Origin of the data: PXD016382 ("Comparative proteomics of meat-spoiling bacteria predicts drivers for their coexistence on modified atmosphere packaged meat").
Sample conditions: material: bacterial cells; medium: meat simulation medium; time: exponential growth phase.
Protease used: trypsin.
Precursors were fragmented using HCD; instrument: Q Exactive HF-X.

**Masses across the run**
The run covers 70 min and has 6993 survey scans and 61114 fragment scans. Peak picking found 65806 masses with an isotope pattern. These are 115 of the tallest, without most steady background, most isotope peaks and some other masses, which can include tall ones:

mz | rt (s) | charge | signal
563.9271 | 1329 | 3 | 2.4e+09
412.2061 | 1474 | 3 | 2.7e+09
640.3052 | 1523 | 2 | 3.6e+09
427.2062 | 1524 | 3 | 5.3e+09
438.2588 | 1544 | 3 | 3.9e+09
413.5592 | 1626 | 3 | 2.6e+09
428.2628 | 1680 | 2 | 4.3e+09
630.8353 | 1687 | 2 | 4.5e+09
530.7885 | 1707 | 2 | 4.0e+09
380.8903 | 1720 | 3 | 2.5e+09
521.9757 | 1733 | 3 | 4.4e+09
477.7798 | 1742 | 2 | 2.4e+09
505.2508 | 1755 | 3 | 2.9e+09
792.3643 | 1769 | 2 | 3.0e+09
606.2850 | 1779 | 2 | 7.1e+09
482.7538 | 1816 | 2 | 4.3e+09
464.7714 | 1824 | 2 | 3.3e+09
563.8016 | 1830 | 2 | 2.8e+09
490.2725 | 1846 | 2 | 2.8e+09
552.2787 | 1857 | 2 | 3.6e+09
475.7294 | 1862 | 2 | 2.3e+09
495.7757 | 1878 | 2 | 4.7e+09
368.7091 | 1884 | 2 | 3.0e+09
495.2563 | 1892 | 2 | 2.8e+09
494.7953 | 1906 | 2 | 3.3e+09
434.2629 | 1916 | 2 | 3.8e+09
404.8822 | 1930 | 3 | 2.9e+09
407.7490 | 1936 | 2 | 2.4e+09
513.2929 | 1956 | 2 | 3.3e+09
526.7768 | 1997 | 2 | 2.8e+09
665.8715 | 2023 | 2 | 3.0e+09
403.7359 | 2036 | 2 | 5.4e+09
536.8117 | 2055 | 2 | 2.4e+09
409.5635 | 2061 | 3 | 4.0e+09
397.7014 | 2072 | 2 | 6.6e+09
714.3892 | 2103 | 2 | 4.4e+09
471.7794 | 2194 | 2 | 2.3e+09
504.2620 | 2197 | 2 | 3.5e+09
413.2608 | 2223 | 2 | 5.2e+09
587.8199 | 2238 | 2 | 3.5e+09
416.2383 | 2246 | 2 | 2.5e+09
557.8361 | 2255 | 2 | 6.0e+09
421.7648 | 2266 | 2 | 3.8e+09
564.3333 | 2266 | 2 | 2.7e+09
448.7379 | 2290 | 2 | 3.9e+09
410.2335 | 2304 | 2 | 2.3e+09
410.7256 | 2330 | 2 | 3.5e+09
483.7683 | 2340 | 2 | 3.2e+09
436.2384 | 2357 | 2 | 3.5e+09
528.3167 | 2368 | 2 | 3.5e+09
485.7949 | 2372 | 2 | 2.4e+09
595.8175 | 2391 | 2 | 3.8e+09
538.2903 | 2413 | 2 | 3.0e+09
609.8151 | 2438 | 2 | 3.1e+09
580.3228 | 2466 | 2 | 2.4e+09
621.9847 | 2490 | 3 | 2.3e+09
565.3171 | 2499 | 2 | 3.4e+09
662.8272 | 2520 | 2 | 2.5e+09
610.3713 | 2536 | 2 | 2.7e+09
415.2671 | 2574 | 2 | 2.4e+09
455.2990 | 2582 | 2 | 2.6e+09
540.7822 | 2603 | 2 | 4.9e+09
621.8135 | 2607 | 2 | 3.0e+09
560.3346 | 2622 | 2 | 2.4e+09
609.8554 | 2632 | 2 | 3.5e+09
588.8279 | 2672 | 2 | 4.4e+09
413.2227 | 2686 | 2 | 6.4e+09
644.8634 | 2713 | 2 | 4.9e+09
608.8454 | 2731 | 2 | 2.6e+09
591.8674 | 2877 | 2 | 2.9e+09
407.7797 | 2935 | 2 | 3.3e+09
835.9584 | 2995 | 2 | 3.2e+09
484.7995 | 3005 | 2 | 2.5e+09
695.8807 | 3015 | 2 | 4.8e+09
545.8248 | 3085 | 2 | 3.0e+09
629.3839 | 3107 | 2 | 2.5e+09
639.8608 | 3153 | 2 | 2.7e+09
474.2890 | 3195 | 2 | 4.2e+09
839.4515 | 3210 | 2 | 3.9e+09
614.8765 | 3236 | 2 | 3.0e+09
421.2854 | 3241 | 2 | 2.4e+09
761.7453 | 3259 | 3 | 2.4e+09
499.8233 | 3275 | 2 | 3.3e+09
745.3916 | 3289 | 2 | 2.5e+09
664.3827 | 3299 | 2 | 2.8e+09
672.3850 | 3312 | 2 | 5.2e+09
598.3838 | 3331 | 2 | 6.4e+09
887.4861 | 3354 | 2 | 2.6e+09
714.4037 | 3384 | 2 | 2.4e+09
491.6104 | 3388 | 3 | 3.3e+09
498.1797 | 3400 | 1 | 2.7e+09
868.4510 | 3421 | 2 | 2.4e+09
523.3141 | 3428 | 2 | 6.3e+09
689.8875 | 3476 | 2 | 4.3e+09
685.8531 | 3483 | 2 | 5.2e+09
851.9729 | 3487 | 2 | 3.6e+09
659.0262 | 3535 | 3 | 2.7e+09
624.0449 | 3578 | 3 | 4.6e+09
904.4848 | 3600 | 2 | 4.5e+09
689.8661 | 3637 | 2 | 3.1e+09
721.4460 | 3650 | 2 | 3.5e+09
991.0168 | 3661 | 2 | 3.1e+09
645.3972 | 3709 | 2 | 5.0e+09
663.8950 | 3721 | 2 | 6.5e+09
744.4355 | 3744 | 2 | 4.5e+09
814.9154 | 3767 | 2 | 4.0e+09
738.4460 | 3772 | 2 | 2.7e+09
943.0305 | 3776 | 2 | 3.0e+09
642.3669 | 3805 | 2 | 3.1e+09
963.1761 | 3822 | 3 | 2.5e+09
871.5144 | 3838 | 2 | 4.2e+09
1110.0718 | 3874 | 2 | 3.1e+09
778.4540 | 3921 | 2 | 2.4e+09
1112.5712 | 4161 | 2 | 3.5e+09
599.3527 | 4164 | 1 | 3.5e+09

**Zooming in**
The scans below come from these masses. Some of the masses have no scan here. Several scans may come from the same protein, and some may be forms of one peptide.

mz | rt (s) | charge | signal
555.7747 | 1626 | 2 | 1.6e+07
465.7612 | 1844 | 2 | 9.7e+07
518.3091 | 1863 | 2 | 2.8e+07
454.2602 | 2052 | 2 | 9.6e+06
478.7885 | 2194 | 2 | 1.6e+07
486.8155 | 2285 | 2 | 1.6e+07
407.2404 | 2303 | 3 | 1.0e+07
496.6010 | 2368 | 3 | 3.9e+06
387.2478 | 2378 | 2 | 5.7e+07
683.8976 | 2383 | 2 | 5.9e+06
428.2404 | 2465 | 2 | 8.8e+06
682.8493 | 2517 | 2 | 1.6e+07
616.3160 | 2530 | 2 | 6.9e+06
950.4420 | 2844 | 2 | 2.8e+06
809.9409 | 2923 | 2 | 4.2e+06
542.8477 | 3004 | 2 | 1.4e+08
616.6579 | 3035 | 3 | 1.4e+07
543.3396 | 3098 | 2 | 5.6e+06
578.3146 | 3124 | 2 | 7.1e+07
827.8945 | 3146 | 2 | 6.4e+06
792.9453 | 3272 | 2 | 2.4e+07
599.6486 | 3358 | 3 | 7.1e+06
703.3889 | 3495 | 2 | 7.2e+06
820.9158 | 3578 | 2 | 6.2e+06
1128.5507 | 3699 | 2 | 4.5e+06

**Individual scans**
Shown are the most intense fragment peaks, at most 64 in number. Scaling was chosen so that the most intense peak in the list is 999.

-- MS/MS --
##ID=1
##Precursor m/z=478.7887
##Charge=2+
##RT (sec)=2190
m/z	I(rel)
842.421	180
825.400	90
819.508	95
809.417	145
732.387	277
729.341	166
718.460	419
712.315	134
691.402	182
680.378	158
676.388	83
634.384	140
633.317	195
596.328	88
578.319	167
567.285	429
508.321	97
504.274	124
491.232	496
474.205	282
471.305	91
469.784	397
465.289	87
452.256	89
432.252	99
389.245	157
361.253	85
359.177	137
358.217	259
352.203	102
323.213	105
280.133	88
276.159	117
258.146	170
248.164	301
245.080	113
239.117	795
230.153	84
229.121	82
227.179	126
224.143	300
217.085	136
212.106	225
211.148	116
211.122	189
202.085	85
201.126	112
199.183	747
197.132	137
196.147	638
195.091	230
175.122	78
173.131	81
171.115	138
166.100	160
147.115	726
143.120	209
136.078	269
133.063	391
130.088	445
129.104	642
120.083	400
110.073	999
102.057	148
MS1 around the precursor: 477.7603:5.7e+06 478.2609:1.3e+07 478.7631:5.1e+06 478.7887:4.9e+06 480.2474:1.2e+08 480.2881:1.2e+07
Fragment matches: 147.115 [y1] | 248.164 [y2] | 361.253 [y3] | 508.321 [y4] | 718.460 [y6] | 819.508 [y7] | 239.117 [b2] | 596.328 [b5] | 129.104 [y1-H2O] | 130.088 [y1-NH3] | 230.153 [y2-H2O] | 578.319 [b5-H2O] | 691.402 [b6-H2O] | 211.122 [a2] | 469.784 [precursor-H2O^2] | 358.217 [int. PLF] | 471.305 [int. PLFI] | 110.073 [Imm-H] | 120.083 [Imm-F]
What it could be:
* HTPLFITK, probability 0.99

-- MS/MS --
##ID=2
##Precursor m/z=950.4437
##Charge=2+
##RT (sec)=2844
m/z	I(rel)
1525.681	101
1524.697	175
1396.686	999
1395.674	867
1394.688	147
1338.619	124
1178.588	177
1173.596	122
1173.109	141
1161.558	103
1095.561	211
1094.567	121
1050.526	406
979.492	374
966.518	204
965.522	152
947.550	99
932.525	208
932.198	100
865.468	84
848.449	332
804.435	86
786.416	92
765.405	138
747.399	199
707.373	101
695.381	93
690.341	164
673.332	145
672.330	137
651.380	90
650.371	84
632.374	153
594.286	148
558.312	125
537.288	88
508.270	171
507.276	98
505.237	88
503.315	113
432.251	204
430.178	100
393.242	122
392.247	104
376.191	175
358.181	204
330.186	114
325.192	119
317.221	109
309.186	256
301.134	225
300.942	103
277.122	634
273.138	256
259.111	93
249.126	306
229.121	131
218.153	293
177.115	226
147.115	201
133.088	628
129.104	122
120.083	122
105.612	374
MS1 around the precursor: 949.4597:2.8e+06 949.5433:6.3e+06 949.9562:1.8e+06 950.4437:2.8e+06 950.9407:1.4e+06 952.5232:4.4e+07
Fragment matches: 147.115 [y1] | 218.153 [y2] | 317.221 [y3] | 432.251 [y4] | 632.374 [y6] | 747.399 [y7] | 848.449 [y8] | 979.492 [y9] | 1050.526 [y10] | 1178.588 [y11] | 1338.619 [y12] | 1524.697 [y14] | 277.122 [b2] | 376.191 [b3] | 505.237 [b4] | 129.104 [y1-H2O] | 1161.558 [y11-NH3] | 259.111 [b2-H2O] | 358.181 [b3-H2O] | 249.126 [a2] | 120.083 [Imm-F]
What it could be:
* EFVEGC(cam)QAMTDSIDVAK, probability 0.99

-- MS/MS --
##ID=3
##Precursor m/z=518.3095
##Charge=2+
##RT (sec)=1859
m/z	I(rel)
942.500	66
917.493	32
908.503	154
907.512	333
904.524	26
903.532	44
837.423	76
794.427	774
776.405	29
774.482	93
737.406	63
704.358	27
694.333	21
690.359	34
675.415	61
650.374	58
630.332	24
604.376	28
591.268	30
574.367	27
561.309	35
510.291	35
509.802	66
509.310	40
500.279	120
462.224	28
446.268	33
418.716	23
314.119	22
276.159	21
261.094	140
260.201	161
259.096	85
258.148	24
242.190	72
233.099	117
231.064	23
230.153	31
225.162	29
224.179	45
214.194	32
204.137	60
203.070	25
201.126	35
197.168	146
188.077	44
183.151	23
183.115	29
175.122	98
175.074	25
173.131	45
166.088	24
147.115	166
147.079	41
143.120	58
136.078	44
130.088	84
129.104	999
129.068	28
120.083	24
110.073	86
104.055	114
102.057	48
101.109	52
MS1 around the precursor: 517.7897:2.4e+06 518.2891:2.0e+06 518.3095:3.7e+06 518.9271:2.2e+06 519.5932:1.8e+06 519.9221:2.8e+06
Fragment matches: 175.122 [y1] | 650.374 [y6] | 737.406 [y7] | 794.427 [y8] | 907.512 [y9] | 242.190 [b2] | 224.179 [b2-H2O] | 225.162 [b2-NH3] | 101.109 [a1] | 214.194 [a2] | 258.148 [int. IGS] | 120.083 [Imm-F]
What it could be:
* KIGSGTFVAR, probability 0.99
Probable co-eluting peptide: MEVTKLEGK, 2+, precursor 517.79. Ions: 147.115 [y1] | 204.137 [y2] | 261.094 [b2] | 446.268 [y4] | 574.367 [y5] | 675.415 [y6] | 774.482 [y7] | 903.532 [y8]

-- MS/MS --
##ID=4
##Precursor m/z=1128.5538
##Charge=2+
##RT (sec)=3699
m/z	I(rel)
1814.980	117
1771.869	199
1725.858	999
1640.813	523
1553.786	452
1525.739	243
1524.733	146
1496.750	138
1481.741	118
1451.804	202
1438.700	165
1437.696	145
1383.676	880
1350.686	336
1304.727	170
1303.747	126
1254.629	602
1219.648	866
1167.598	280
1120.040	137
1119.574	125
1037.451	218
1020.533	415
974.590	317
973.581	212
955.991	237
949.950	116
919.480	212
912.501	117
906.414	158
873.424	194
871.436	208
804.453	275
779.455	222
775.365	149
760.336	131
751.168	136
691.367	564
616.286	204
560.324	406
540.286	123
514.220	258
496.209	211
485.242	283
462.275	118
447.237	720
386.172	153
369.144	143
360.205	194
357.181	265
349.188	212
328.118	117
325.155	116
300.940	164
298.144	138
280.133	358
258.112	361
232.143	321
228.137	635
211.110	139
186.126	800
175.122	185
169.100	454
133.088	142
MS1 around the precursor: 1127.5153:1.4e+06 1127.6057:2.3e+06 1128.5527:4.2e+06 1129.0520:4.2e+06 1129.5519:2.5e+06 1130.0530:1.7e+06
Fragment matches: 175.122 [y1] | 232.143 [y2] | 360.205 [y3] | 447.237 [y4] | 560.324 [y5] | 691.367 [y6] | 804.453 [y7] | 919.480 [y8] | 1020.533 [y9] | 1167.598 [y10] | 1254.629 [y11] | 1383.676 [y12] | 1496.750 [y13] | 1553.786 [y14] | 1640.813 [y15] | 1771.869 [y16] | 228.137 [b2] | 357.181 [b3] | 485.242 [b4] | 616.286 [b5] | 760.336 [b7] | 873.424 [b8] | 211.110 [b2-NH3] | 1120.040 [precursor-NH3^2] | 258.112 [int. QE] | 386.172 [int. QEQ]
What it could be:
* VQEQMSGIESFTDIMLSQGR, probability 0.99

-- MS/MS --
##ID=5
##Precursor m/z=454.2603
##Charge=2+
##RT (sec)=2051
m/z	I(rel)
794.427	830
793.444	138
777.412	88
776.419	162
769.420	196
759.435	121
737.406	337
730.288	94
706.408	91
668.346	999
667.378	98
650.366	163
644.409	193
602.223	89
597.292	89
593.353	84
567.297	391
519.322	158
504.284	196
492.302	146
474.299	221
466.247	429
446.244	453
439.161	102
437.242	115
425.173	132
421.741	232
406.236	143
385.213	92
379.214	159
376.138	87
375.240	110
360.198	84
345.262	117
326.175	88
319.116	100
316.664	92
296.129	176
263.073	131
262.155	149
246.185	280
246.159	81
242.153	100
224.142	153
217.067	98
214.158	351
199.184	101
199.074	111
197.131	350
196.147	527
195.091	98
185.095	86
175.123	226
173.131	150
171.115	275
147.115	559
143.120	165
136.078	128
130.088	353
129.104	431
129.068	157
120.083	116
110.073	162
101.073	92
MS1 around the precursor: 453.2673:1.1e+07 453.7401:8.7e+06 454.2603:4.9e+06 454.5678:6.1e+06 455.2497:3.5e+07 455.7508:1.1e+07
Relative to scan 3, this peptide measures about 128.10 Da lighter. Shared peaks include scan 3's y1, y6, y7 and y8.
Fragment matches: 175.123 [y1] | 246.159 [y2] | 492.302 [y4] | 593.353 [y5] | 650.366 [y6] | 737.406 [y7] | 794.427 [y8] | 171.115 [b2] | 360.198 [y7-H2O^2] | 776.419 [y8-H2O] | 777.412 [y8-NH3] | 143.120 [a2] | 120.083 [Imm-F]
What it could be:
* IGSGTFVAR, probability 0.98
Probable co-eluting peptide: GHEDYQIIGTTK, 3+, precursor 454.57. Ions: 147.115 [y1] | 195.091 [b2] | 406.236 [y4] | 439.161 [b4] | 519.322 [y5] | 730.288 [b6]

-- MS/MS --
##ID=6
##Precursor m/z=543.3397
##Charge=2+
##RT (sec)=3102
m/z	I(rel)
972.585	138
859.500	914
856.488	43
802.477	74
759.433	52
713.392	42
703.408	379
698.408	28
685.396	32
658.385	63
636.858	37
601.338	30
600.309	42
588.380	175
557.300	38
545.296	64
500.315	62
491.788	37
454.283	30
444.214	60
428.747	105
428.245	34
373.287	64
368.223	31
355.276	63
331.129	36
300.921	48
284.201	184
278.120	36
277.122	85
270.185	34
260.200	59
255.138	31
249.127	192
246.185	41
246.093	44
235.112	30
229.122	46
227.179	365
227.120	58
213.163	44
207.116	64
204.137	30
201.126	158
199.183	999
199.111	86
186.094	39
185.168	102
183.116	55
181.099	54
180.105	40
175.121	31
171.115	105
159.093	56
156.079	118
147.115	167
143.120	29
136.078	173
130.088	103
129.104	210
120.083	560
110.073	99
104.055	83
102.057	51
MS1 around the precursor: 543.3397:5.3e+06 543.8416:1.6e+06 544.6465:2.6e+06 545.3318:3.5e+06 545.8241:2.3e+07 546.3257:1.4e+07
Fragment matches: 147.115 [y1] | 260.200 [y2] | 373.287 [y3] | 588.380 [y5] | 703.408 [y6] | 802.477 [y7] | 859.500 [y8] | 972.585 [y9] | 227.179 [b2] | 284.201 [b3] | 713.392 [b7] | 129.104 [y1-H2O] | 130.088 [y1-NH3] | 355.276 [y3-H2O] | 685.396 [y6-H2O] | 199.183 [a2] | 143.120 [int. LG-CO] | 171.115 [int. LG] | 270.185 [int. LGV] | 331.129 [int. N(deam)SQ] | 444.214 [int. N(deam)SQL]
What it could be:
* LLGVN(deam)SQLLK, probability 0.99

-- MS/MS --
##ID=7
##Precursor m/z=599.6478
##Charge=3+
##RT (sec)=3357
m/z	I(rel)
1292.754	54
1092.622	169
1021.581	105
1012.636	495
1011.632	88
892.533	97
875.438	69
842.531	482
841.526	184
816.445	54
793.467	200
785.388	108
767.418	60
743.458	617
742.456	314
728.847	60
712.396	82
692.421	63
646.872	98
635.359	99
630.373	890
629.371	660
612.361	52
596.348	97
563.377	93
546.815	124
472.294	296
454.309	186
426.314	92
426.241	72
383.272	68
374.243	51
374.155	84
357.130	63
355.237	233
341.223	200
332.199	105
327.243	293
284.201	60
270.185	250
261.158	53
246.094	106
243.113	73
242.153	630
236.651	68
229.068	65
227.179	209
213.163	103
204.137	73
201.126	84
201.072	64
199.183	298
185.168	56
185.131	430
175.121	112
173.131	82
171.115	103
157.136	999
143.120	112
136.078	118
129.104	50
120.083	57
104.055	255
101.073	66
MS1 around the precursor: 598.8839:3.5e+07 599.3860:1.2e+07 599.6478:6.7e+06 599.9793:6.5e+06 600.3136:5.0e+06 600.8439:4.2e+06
Fragment matches: 175.121 [y1] | 563.377 [y4] | 692.421 [y5] | 793.467 [y6] | 892.533 [y7] | 1021.581 [y8] | 1092.622 [y9] | 546.815 [y9^2] | 596.348 [y10^2] | 1292.754 [y11] | 646.872 [y11^2] | 712.396 [y12^2] | 246.094 [b2] | 374.155 [b3] | 767.418 [y13-H2O^2] | 229.068 [b2-NH3] | 357.130 [b3-NH3] | 101.073 [Imm-Q] | 104.055 [Imm-M] | 120.083 [Imm-F]
What it could be:
* MNQMTVAEVTEFLKR, probability 0.99
Probable co-eluting peptide: AIGLVLPSLQGK, 2+, precursor 598.38. Ions: 185.131 [b2] | 204.137 [y2] | 242.153 [b3] | 332.199 [y3] | 355.237 [b4] | 454.309 [b5] | 629.371 [y6] | 742.456 [y7] | 841.526 [y8] | 1011.632 [y10]

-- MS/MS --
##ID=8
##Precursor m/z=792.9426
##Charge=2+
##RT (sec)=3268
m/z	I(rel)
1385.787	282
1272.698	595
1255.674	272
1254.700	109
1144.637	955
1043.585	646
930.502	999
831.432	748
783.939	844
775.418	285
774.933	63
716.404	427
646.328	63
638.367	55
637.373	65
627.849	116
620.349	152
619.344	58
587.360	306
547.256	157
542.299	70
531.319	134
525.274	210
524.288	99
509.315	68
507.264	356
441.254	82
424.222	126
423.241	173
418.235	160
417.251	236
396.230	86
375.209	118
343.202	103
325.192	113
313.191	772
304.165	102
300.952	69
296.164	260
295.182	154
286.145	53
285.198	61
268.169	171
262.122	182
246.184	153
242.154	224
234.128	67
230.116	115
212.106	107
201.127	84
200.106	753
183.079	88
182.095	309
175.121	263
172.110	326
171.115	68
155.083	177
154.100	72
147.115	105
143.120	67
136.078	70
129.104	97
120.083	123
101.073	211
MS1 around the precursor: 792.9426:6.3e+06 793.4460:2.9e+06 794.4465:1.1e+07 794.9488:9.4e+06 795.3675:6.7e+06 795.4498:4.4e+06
Fragment matches: 175.121 [y1] | 304.165 [y2] | 417.251 [y3] | 587.360 [y5] | 716.404 [y6] | 831.432 [y7] | 930.502 [y8] | 1043.585 [y9] | 1144.637 [y10] | 1272.698 [y11] | 1385.787 [y12] | 200.106 [b2] | 313.191 [b3] | 441.254 [b4] | 542.299 [b5] | 1255.674 [y11-NH3] | 627.849 [y11-H2O^2] | 182.095 [b2-H2O] | 183.079 [b2-NH3] | 295.182 [b3-H2O] | 296.164 [b3-NH3] | 423.241 [b4-H2O] | 424.222 [b4-NH3] | 524.288 [b5-H2O] | 525.274 [b5-NH3] | 637.373 [b6-H2O] | 101.073 [a1] | 172.110 [a2] | 285.198 [a3] | 783.939 [precursor-H2O^2] | 143.120 [int. GI-CO] | 171.115 [int. GI] | 212.106 [int. QT-H2O] | 230.116 [int. QT] | 242.154 [int. IQ] | 325.192 [int. IQT-H2O] | 343.202 [int. IQT]
What it could be:
* QAIQTLVDEGILER, probability 0.98

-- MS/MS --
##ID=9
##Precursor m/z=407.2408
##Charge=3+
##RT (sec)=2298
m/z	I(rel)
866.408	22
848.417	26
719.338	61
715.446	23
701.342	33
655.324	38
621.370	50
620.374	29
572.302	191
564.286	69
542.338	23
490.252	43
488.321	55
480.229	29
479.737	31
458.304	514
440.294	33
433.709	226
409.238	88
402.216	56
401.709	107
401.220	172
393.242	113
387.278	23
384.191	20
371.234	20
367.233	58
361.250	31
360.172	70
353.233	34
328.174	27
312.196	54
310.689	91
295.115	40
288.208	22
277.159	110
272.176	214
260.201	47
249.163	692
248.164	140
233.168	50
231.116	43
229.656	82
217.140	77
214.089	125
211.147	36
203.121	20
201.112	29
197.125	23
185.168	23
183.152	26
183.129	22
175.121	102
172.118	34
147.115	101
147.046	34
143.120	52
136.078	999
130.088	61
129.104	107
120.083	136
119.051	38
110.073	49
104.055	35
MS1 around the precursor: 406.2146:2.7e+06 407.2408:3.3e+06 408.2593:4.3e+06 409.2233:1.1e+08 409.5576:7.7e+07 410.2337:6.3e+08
Fragment matches: nothing assigned
What it could be: no reliable match

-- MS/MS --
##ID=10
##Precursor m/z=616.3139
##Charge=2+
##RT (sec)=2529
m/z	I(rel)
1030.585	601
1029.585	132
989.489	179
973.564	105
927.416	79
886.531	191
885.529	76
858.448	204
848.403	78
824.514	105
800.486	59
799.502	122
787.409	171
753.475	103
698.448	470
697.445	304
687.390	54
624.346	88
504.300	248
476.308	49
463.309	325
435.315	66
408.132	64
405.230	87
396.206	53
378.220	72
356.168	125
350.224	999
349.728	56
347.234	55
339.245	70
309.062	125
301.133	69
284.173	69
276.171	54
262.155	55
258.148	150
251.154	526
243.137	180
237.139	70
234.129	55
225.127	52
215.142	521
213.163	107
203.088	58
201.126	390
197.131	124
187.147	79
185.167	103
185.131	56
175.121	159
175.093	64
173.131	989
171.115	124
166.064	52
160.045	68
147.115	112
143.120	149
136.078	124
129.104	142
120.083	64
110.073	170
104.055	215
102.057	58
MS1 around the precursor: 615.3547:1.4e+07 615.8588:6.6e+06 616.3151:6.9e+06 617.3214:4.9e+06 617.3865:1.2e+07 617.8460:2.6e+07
Fragment matches: 147.115 [y1] | 347.234 [y3] | 624.346 [y5] | 787.409 [y6] | 858.448 [y7] | 989.489 [y8] | 243.137 [b2] | 129.104 [y1-H2O] | 225.127 [b2-H2O] | 356.168 [b3-H2O] | 102.057 [a1] | 215.142 [a2] | 104.055 [Imm-M] | 136.078 [Imm-Y]
What it could be:
* EIMAYNYTVK, probability 0.99
Probable co-eluting peptide: SLGSSTPINVVR, 2+, precursor 615.36. Ions: 175.121 [y1] | 201.126 [b2] | 258.148 [b3] | 697.445 [y6] | 885.529 [y8] | 1029.585 [y10]

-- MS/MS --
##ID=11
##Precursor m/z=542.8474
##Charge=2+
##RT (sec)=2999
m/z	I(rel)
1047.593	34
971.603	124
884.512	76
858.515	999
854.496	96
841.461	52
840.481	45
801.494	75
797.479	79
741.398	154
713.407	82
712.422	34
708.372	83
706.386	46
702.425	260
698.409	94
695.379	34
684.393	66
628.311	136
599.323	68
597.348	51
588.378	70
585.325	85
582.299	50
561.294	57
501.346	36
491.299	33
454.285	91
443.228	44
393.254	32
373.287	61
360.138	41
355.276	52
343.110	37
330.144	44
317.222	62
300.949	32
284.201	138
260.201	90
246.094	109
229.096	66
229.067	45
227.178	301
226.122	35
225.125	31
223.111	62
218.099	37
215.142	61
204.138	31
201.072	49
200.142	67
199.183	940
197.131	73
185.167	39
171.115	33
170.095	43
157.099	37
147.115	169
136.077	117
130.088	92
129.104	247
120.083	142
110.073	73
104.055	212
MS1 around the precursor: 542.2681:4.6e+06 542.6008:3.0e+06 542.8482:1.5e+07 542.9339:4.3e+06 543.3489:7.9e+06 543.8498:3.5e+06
Against scan 6, the neutral mass is about 0.98 Da lighter. Recurring here: that scan's b2, b3, y1, y2, y3 and y5. Shifted by that mass: that scan's y6 to 702.425, y7 to 801.494, y8 to 858.515, y9 to 971.603.
Fragment matches: 147.115 [y1] | 260.201 [y2] | 373.287 [y3] | 501.346 [y4] | 588.378 [y5] | 702.425 [y6] | 801.494 [y7] | 858.515 [y8] | 971.603 [y9] | 227.178 [b2] | 284.201 [b3] | 129.104 [y1-H2O] | 130.088 [y1-NH3] | 355.276 [y3-H2O] | 695.379 [b7-NH3] | 199.183 [a2] | 157.099 [int. GV] | 171.115 [int. LG] | 330.144 [int. NSQ] | 443.228 [int. NSQL]
What it could be:
* LLGVNSQLLK, probability 0.99
Probable co-eluting peptide: MNNMSYSVLMHGLK, 3+, precursor 542.27. Ions: 246.094 [b2] | 317.222 [y3] | 360.138 [b3] | 454.285 [y4] | 585.325 [y5] | 698.409 [y6] | 797.479 [y7] | 884.512 [y8]

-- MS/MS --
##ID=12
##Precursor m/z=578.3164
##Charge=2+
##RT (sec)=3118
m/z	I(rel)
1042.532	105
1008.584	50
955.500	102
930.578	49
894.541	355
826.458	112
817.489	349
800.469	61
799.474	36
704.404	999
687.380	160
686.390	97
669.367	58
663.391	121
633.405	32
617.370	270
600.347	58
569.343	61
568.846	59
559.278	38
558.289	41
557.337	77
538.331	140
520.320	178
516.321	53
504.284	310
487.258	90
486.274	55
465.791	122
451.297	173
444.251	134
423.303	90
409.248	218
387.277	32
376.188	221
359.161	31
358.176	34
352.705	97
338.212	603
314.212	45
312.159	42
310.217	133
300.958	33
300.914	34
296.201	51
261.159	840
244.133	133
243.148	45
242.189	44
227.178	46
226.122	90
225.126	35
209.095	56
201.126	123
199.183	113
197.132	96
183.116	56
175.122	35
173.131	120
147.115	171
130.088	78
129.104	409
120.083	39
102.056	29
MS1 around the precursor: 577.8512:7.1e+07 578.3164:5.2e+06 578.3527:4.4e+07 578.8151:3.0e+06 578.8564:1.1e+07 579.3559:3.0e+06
Fragment matches: 175.122 [y1] | 387.277 [y3] | 516.321 [y4] | 663.391 [y5] | 826.458 [y6] | 955.500 [y7] | 1042.532 [y8] | 201.126 [b2] | 183.116 [b2-H2O] | 312.159 [b3-H2O] | 173.131 [a2] | 102.056 [Imm-E] | 120.083 [Imm-F]
What it could be:
* LSEYFEVLR, probability 0.90

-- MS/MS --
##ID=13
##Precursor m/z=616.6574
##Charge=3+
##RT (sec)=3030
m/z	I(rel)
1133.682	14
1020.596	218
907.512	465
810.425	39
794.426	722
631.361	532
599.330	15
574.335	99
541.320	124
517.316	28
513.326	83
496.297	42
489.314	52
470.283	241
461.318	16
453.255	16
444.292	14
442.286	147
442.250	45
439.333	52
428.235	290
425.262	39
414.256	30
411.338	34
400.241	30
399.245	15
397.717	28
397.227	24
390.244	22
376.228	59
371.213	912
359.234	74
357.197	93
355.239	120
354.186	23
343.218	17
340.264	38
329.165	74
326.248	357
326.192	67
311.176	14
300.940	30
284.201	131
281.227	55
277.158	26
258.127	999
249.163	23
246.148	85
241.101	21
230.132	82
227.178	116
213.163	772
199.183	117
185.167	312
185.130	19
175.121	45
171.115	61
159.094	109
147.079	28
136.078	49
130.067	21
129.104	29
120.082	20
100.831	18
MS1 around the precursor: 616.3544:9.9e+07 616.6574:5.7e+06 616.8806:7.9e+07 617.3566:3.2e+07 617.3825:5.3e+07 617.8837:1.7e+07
Fragment matches: 175.121 [y1] | 810.425 [y6] | 311.176 [b3-H2O] | 120.082 [Imm-F] | 136.078 [Imm-Y]
What it could be:
* QISYFVDGKPFEYVR, probability 0.60

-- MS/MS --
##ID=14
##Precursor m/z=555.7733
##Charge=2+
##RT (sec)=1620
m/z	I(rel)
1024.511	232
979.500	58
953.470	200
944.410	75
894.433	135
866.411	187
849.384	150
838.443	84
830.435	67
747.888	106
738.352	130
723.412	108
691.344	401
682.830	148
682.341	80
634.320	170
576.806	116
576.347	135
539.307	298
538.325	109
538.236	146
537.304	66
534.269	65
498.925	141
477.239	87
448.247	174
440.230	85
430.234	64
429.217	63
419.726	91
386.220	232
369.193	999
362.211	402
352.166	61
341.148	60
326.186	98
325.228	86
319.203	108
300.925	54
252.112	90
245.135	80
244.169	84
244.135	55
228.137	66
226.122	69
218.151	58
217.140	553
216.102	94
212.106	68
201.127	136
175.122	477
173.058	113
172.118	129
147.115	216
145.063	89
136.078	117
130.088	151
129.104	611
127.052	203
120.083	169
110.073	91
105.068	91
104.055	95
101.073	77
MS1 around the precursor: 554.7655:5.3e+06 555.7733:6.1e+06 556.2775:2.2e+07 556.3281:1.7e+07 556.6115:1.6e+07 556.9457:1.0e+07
Fragment matches: 147.115 [y1] | 738.352 [y6] | 866.411 [y7] | 979.500 [y8] | 245.135 [b2] | 129.104 [y1-H2O] | 130.088 [y1-NH3] | 849.384 [y7-NH3] | 217.140 [a2] | 101.073 [Imm-Q] | 104.055 [Imm-M] | 136.078 [Imm-Y]
What it could be:
* MIQNQEGYK, probability 0.99

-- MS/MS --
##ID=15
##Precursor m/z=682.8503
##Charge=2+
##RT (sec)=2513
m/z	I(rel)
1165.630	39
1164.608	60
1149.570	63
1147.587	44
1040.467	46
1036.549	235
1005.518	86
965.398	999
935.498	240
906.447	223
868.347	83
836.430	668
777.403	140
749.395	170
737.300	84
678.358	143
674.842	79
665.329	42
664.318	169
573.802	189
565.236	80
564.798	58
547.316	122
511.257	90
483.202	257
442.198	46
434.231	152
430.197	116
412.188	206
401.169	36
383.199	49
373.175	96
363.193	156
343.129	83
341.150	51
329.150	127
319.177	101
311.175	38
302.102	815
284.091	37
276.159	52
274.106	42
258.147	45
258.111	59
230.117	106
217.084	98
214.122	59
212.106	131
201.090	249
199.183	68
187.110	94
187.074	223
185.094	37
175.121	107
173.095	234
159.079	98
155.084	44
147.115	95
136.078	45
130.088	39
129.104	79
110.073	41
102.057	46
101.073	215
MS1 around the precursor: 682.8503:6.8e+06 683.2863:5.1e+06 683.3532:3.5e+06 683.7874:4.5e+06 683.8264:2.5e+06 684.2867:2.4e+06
Fragment matches: 147.115 [y1] | 276.159 [y2] | 363.193 [y3] | 434.231 [y4] | 547.316 [y5] | 678.358 [y6] | 749.395 [y7] | 836.430 [y8] | 935.498 [y9] | 1036.549 [y10] | 1164.608 [y11] | 201.090 [b2] | 329.150 [b3] | 430.197 [b4] | 129.104 [y1-H2O] | 130.088 [y1-NH3] | 258.147 [y2-H2O] | 1147.587 [y11-NH3] | 573.802 [y11-H2O^2] | 412.188 [b4-H2O] | 511.257 [b5-H2O] | 173.095 [a2] | 101.073 [Imm-Q] | 102.057 [Imm-E]
What it could be:
* AEQTVSAMLASEK, probability 0.99

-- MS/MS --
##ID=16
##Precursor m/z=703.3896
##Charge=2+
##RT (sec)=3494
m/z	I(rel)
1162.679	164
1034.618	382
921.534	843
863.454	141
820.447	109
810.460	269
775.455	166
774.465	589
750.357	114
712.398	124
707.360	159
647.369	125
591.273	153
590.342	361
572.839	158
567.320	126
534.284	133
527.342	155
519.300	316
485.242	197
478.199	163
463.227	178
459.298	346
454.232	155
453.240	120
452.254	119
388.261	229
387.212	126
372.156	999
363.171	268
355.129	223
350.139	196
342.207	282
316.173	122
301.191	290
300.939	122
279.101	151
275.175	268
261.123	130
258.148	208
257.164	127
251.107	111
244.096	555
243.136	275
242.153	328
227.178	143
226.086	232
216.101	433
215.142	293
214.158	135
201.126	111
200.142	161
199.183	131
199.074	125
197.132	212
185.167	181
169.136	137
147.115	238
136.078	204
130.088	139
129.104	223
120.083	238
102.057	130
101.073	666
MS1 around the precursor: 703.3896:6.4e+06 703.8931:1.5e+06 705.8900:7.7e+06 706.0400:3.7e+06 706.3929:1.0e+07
Fragment matches: 147.115 [y1] | 275.175 [y2] | 388.261 [y3] | 459.298 [y4] | 590.342 [y5] | 774.465 [y7] | 921.534 [y8] | 1034.618 [y9] | 1162.679 [y10] | 244.096 [b2] | 372.156 [b3] | 485.242 [b4] | 129.104 [y1-H2O] | 130.088 [y1-NH3] | 257.164 [y2-H2O] | 258.148 [y2-NH3] | 226.086 [b2-H2O] | 355.129 [b3-NH3] | 216.101 [a2] | 214.158 [int. QL-CO] | 242.153 [int. QL] | 316.173 [int. ALM] | 387.212 [int. ALMA] | 101.073 [Imm-Q] | 102.057 [Imm-E] | 120.083 [Imm-F]
What it could be:
* NEQLFALMALQK, probability 0.99

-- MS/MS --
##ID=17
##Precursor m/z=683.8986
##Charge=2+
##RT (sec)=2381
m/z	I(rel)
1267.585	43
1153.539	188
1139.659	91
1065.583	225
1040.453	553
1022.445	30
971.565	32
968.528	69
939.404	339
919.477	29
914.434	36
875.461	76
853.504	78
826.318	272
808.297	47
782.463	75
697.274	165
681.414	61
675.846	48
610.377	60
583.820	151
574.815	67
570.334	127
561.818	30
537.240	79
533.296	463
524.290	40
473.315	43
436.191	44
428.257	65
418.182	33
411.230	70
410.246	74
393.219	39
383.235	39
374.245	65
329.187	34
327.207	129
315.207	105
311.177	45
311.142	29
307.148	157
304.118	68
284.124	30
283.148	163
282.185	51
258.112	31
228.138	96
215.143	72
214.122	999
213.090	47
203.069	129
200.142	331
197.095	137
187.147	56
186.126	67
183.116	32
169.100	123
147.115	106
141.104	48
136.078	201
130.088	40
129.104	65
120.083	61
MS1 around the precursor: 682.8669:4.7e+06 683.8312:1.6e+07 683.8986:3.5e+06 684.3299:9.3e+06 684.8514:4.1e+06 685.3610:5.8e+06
Fragment matches: 147.115 [y1] | 315.207 [y3] | 971.565 [y10] | 1139.659 [y12] | 570.334 [y12^2] | 228.138 [b2] | 129.104 [y1-H2O] | 130.088 [y1-NH3] | 561.818 [y12-NH3^2] | 200.142 [a2]
What it could be:
* NIPANTTAVGIPAK, probability 0.55
Probable co-eluting peptide: VNITLEC(cam)TEC(cam)K, 2+, precursor 683.83. Ions: 214.122 [b2] | 307.148 [y2] | 327.207 [b3] | 428.257 [b4] | 436.191 [y3] | 537.240 [y4] | 697.274 [y5] | 826.318 [y6] | 939.404 [y7] | 1040.453 [y8] | 1153.539 [y9] | 1267.585 [y10]

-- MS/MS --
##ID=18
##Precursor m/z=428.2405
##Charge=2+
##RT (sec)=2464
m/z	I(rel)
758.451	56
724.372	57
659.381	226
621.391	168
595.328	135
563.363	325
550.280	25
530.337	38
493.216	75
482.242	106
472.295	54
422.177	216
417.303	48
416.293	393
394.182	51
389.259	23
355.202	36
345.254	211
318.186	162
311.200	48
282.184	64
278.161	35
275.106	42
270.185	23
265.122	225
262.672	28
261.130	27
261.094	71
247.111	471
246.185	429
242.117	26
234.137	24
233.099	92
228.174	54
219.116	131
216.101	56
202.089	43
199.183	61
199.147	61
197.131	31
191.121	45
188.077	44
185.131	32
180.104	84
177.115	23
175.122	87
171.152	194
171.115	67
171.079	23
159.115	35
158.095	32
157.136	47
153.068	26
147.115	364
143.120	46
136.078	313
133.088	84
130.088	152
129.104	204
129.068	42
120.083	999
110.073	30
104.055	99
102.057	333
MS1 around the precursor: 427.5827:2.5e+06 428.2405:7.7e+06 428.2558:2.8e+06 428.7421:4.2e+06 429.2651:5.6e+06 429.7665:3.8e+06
Fragment matches: 147.115 [y1] | 246.185 [y2] | 345.254 [y3] | 416.293 [y4] | 563.363 [y5] | 282.184 [y5^2] | 129.104 [y1-H2O] | 130.088 [y1-NH3] | 228.174 [y2-H2O] | 355.202 [y6-NH3^2] | 275.106 [b2-H2O] | 422.177 [b3-H2O] | 493.216 [b4-H2O] | 102.057 [a1] | 265.122 [a2] | 143.120 [int. AV-CO] | 171.115 [int. AV] | 171.152 [int. VV-CO] | 191.121 [int. FA-CO] | 199.147 [int. VV] | 219.116 [int. FA] | 270.185 [int. AVV] | 318.186 [int. FAV] | 120.083 [Imm-F] | 136.078 [Imm-Y]
What it could be:
* EYFAVVK, probability 0.99

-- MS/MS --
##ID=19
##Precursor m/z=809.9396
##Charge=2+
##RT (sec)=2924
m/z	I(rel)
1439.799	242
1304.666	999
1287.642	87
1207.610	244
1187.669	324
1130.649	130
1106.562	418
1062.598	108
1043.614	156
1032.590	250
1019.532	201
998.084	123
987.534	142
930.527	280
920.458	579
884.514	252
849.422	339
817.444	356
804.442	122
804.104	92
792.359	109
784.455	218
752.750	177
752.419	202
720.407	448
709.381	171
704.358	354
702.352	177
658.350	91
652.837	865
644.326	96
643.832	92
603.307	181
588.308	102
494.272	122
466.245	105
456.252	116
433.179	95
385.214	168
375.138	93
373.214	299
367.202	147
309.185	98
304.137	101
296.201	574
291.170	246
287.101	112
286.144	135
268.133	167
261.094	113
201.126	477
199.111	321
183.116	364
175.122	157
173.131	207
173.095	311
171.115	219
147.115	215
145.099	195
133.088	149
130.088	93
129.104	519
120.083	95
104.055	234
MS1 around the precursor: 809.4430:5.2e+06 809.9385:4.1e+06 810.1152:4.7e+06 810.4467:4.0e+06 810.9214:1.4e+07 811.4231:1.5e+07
Fragment matches: 147.115 [y1] | 373.214 [y3] | 588.308 [y5] | 702.352 [y6] | 849.422 [y7] | 920.458 [y8] | 1019.532 [y9] | 1106.562 [y10] | 1207.610 [y11] | 1304.666 [y12] | 652.837 [y12^2] | 709.381 [y13^2] | 201.126 [b2] | 129.104 [y1-H2O] | 130.088 [y1-NH3] | 1287.642 [y12-NH3] | 643.832 [y12-H2O^2] | 644.326 [y12-NH3^2] | 183.116 [b2-H2O] | 296.201 [b3-H2O] | 173.131 [a2] | 171.115 [int. VA] | 199.111 [int. PT] | 268.133 [int. PTS-H2O] | 286.144 [int. PTS] | 385.214 [int. PTSV] | 456.252 [int. PTSVA] | 120.083 [Imm-F]
What it could be:
* VTIPTSVAFNTNPEK as its M+1 isotope, probability 0.99

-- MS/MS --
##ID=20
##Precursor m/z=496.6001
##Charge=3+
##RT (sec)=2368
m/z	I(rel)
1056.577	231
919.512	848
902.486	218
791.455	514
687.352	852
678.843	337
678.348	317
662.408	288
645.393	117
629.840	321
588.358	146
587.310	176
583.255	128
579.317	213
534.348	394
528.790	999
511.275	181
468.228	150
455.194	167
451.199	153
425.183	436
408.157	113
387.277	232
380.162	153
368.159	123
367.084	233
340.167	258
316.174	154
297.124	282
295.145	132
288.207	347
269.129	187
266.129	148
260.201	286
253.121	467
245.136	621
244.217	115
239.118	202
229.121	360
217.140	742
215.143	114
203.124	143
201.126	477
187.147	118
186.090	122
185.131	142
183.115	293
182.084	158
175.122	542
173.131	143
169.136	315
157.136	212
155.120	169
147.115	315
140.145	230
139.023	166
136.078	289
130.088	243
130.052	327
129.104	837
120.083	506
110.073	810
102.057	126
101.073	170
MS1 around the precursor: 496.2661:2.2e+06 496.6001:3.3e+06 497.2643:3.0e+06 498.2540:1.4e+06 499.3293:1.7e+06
Fragment matches: 175.122 [y1] | 288.207 [y2] | 387.277 [y3] | 534.348 [y4] | 662.408 [y5] | 791.455 [y6] | 919.512 [y7] | 1056.577 [y8] | 528.790 [y8^2] | 579.317 [y9^2] | 629.840 [y10^2] | 687.352 [y11^2] | 229.121 [b2] | 902.486 [y7-NH3] | 678.348 [y11-H2O^2] | 678.843 [y11-NH3^2] | 201.126 [a2] | 239.118 [int. TH] | 266.129 [int. HQ] | 340.167 [int. TTH] | 455.194 [int. DTTH] | 468.228 [int. TTHQ] | 101.073 [Imm-Q] | 102.057 [Imm-E] | 110.073 [Imm-H] | 120.083 [Imm-F]
What it could be:
* IDTTHQEQFVLR as its M+1 isotope, probability 0.99

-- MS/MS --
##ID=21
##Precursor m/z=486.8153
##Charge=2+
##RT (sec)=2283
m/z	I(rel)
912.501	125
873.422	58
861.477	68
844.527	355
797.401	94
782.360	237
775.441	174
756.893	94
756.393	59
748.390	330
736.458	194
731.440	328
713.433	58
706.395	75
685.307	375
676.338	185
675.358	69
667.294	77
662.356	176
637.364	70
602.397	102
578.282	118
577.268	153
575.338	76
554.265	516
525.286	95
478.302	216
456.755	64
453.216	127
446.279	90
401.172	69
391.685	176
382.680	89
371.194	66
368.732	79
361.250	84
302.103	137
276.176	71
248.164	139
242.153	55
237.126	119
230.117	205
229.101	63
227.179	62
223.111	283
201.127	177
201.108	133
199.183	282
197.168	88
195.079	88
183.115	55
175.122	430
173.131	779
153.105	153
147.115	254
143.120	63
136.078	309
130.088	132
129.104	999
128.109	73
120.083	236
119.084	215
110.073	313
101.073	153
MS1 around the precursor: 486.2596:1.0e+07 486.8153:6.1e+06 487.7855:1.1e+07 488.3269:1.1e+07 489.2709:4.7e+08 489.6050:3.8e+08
Fragment matches: 147.115 [y1] | 248.164 [y2] | 361.250 [y3] | 602.397 [y5] | 731.440 [y6] | 844.527 [y7] | 129.104 [y1-H2O] | 130.088 [y1-NH3] | 713.433 [y6-H2O] | 478.302 [precursor-NH3^2] | 101.073 [Imm-Q]
What it could be:
* KLELQLTK, probability 0.90
Probable co-eluting peptide: FKDADVPMTYDR, 3+, precursor 486.57. Ions: 175.122 [y1] | 276.176 [b2] | 453.216 [y3] | 554.265 [y4] | 577.268 [b5] | 676.338 [b6] | 685.307 [y5] | 782.360 [y6]

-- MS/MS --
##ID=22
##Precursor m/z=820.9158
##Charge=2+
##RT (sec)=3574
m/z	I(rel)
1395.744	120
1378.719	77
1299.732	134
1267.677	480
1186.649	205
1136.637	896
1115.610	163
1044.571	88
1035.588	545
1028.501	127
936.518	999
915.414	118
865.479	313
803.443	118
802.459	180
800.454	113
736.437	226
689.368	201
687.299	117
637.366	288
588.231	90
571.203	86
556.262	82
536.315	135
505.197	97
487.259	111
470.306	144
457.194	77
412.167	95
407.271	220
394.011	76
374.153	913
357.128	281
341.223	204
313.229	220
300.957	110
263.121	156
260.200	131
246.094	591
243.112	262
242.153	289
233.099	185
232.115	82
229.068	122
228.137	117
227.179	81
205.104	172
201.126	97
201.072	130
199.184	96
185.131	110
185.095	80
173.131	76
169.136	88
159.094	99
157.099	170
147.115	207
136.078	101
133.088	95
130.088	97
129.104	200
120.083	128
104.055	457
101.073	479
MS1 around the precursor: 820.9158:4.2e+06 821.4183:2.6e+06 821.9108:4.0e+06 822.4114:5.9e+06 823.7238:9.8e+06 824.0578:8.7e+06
Against scan 7, this peptide measures about 156.10 Da lighter. Shared peaks include scan 7's b2 and b3. Moved by the same mass: scan 7's y4 to 407.271 (y3 here), y5 to 536.315 (y4 here), y6 to 637.366 (y5 here), y7 to 736.437 (y6 here), y8 to 865.479 (y7 here).
Fragment matches: 147.115 [y1] | 260.200 [y2] | 407.271 [y3] | 536.315 [y4] | 637.366 [y5] | 736.437 [y6] | 865.479 [y7] | 936.518 [y8] | 1035.588 [y9] | 1136.637 [y10] | 1267.677 [y11] | 1395.744 [y12] | 246.094 [b2] | 374.153 [b3] | 505.197 [b4] | 129.104 [y1-H2O] | 130.088 [y1-NH3] | 1378.719 [y12-NH3] | 689.368 [y12-H2O^2] | 229.068 [b2-NH3] | 357.128 [b3-NH3] | 588.231 [b5-H2O] | 687.299 [b6-H2O] | 173.131 [int. TV-CO] | 201.126 [int. TV] | 205.104 [int. MT-CO] | 233.099 [int. MT] | 243.112 [int. NQ] | 101.073 [Imm-Q] | 104.055 [Imm-M] | 120.083 [Imm-F]
What it could be:
* MNQMTVAEVTEFLK, probability 0.99
Probable co-eluting peptide: LAGVLAAELGEDVALAK, 2+, precursor 820.48. Ions: 185.131 [b2] | 242.153 [b3] | 341.223 [b4] | 1044.571 [y10] | 1115.610 [y11] | 1186.649 [y12] | 1299.732 [y13]

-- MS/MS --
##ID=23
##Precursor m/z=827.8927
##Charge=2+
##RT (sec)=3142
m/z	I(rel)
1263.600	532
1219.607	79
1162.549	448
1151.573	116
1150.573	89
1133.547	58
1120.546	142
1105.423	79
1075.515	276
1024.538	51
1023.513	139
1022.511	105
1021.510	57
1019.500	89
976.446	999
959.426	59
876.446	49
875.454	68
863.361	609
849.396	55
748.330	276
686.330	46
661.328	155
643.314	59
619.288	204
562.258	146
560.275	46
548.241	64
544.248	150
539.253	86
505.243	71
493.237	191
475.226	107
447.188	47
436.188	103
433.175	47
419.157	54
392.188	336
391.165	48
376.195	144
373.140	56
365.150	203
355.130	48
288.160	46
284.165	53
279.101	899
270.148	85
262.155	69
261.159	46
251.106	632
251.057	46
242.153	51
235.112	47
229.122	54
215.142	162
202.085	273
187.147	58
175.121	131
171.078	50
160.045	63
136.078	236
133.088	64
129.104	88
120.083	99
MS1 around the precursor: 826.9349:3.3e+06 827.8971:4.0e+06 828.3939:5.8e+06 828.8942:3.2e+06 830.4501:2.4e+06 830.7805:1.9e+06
Fragment matches: 175.121 [y1] | 262.155 [y2] | 376.195 [y3] | 505.243 [y4] | 619.288 [y5] | 748.330 [y6] | 863.361 [y7] | 976.446 [y8] | 1075.515 [y9] | 1162.549 [y10] | 1263.600 [y11] | 279.101 [b2] | 392.188 [b3] | 493.237 [b4] | 959.426 [y8-NH3] | 475.226 [b4-H2O] | 562.258 [b5-H2O] | 661.328 [b6-H2O] | 251.106 [a2] | 187.147 [int. IT-CO] | 215.142 [int. IT] | 229.122 [int. LD] | 270.148 [int. TSV-H2O] | 288.160 [int. TSV] | 355.130 [int. ENE-H2O] | 373.140 [int. ENE] | 136.078 [Imm-Y]
What it could be:
* DYITSVLDENENSR, probability 0.99
Probable co-eluting peptide: SNYAVTGLYFYDNK, 2+, precursor 827.90. Ions: 202.085 [b2] | 261.159 [y2] | 365.150 [b3] | 436.188 [b4] | 539.253 [y4] | 1019.500 [y8] | 1120.546 [y9]

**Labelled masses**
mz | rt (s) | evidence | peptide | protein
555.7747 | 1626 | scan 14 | MIQNQEGYK | Magnesium transporter (A0A2R8A1N5)
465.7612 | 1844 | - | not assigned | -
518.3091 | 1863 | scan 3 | KIGSGTFVAR | GntR family transcriptional regulator (A0A2R7ZXQ3)
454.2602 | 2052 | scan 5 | IGSGTFVAR | GntR family transcriptional regulator (A0A2R7ZXQ3)
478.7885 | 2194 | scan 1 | HTPLFITK | Magnesium transporter (A0A2R8A1N5)
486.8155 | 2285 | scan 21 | KLELQLTK | Magnesium transporter (A0A2R8A1N5)
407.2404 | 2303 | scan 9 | not assigned | -
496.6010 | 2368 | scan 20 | IDTTHQEQFVLR as its M+1 isotope | Magnesium transporter (A0A2R8A1N5)
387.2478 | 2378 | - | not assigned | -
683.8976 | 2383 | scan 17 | NIPANTTAVGIPAK (uncertain) | cysE, if the peptide is right
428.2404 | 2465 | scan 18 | EYFAVVK | cysE
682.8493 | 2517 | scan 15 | AEQTVSAMLASEK | GntR family transcriptional regulator (A0A2R7ZXQ3)
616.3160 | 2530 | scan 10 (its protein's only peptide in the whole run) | EIMAYNYTVK | Cell surface protein (A0A2R7ZYY7) (rests on one peptide)
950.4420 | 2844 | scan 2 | EFVEGC(cam)QAMTDSIDVAK | Chemotaxis protein (A0AAW8R5T8)
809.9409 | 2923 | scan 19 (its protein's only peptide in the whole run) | VTIPTSVAFNTNPEK as its M+1 isotope | Cell surface protein (A0A2R7ZYY7) (rests on one peptide)
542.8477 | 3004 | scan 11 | LLGVNSQLLK | Chemotaxis protein (A0AAW8R5T8)
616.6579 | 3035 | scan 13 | QISYFVDGKPFEYVR (uncertain) | GntR family transcriptional regulator (A0A2R7ZXQ3), if the peptide is right
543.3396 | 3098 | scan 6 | LLGVN(deam)SQLLK | Chemotaxis protein (A0AAW8R5T8)
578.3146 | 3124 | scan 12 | LSEYFEVLR | Chemotaxis protein (A0AAW8R5T8)
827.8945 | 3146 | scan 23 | DYITSVLDENENSR | Magnesium transporter (A0A2R8A1N5)
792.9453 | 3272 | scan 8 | QAIQTLVDEGILER | GntR family transcriptional regulator (A0A2R7ZXQ3)
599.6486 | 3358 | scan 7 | MNQMTVAEVTEFLKR | Uncharacterized protein (A0A2R8A3B0)
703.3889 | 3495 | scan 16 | NEQLFALMALQK | Magnesium transporter (A0A2R8A1N5)
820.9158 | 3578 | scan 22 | MNQMTVAEVTEFLK | Uncharacterized protein (A0A2R8A3B0)
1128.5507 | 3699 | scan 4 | VQEQMSGIESFTDIMLSQGR | GntR family transcriptional regulator (A0A2R7ZXQ3)

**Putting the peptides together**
- Scans 1, 14, 16, 20, 21 and 23: 6 peptides of Magnesium transporter (CKN69_12575, A0A2R8A1N5). These scans cover residues 47-60, 112-140, 162-169 and 173-184 of its 318 residues.
- Scans 2, 6, 11 and 12: 3 peptides of Chemotaxis protein (MX635_01185, A0AAW8R5T8). These scans cover residues 26-34, 80-89 and 93-109 of its 143 residues.
- Scans 3, 4, 5, 8 and 15: 5 peptides of GntR family transcriptional regulator (CKN69_00280, A0A2R7ZXQ3). These scans cover residues 49-72, 75-94 and 177-189 of its 237 residues. Scan 13 may belong here too.
- Scans 7 and 22: 2 peptides of Uncharacterized protein (CKN69_07355, A0A2R8A3B0). These scans cover residues 1-15 of its 65 residues.
- Scans 10 and 19: 2 peptides of Cell surface protein (CKN69_00670, A0A2R7ZYY7). These scans cover residues 79-93 and 97-106 of its 207 residues.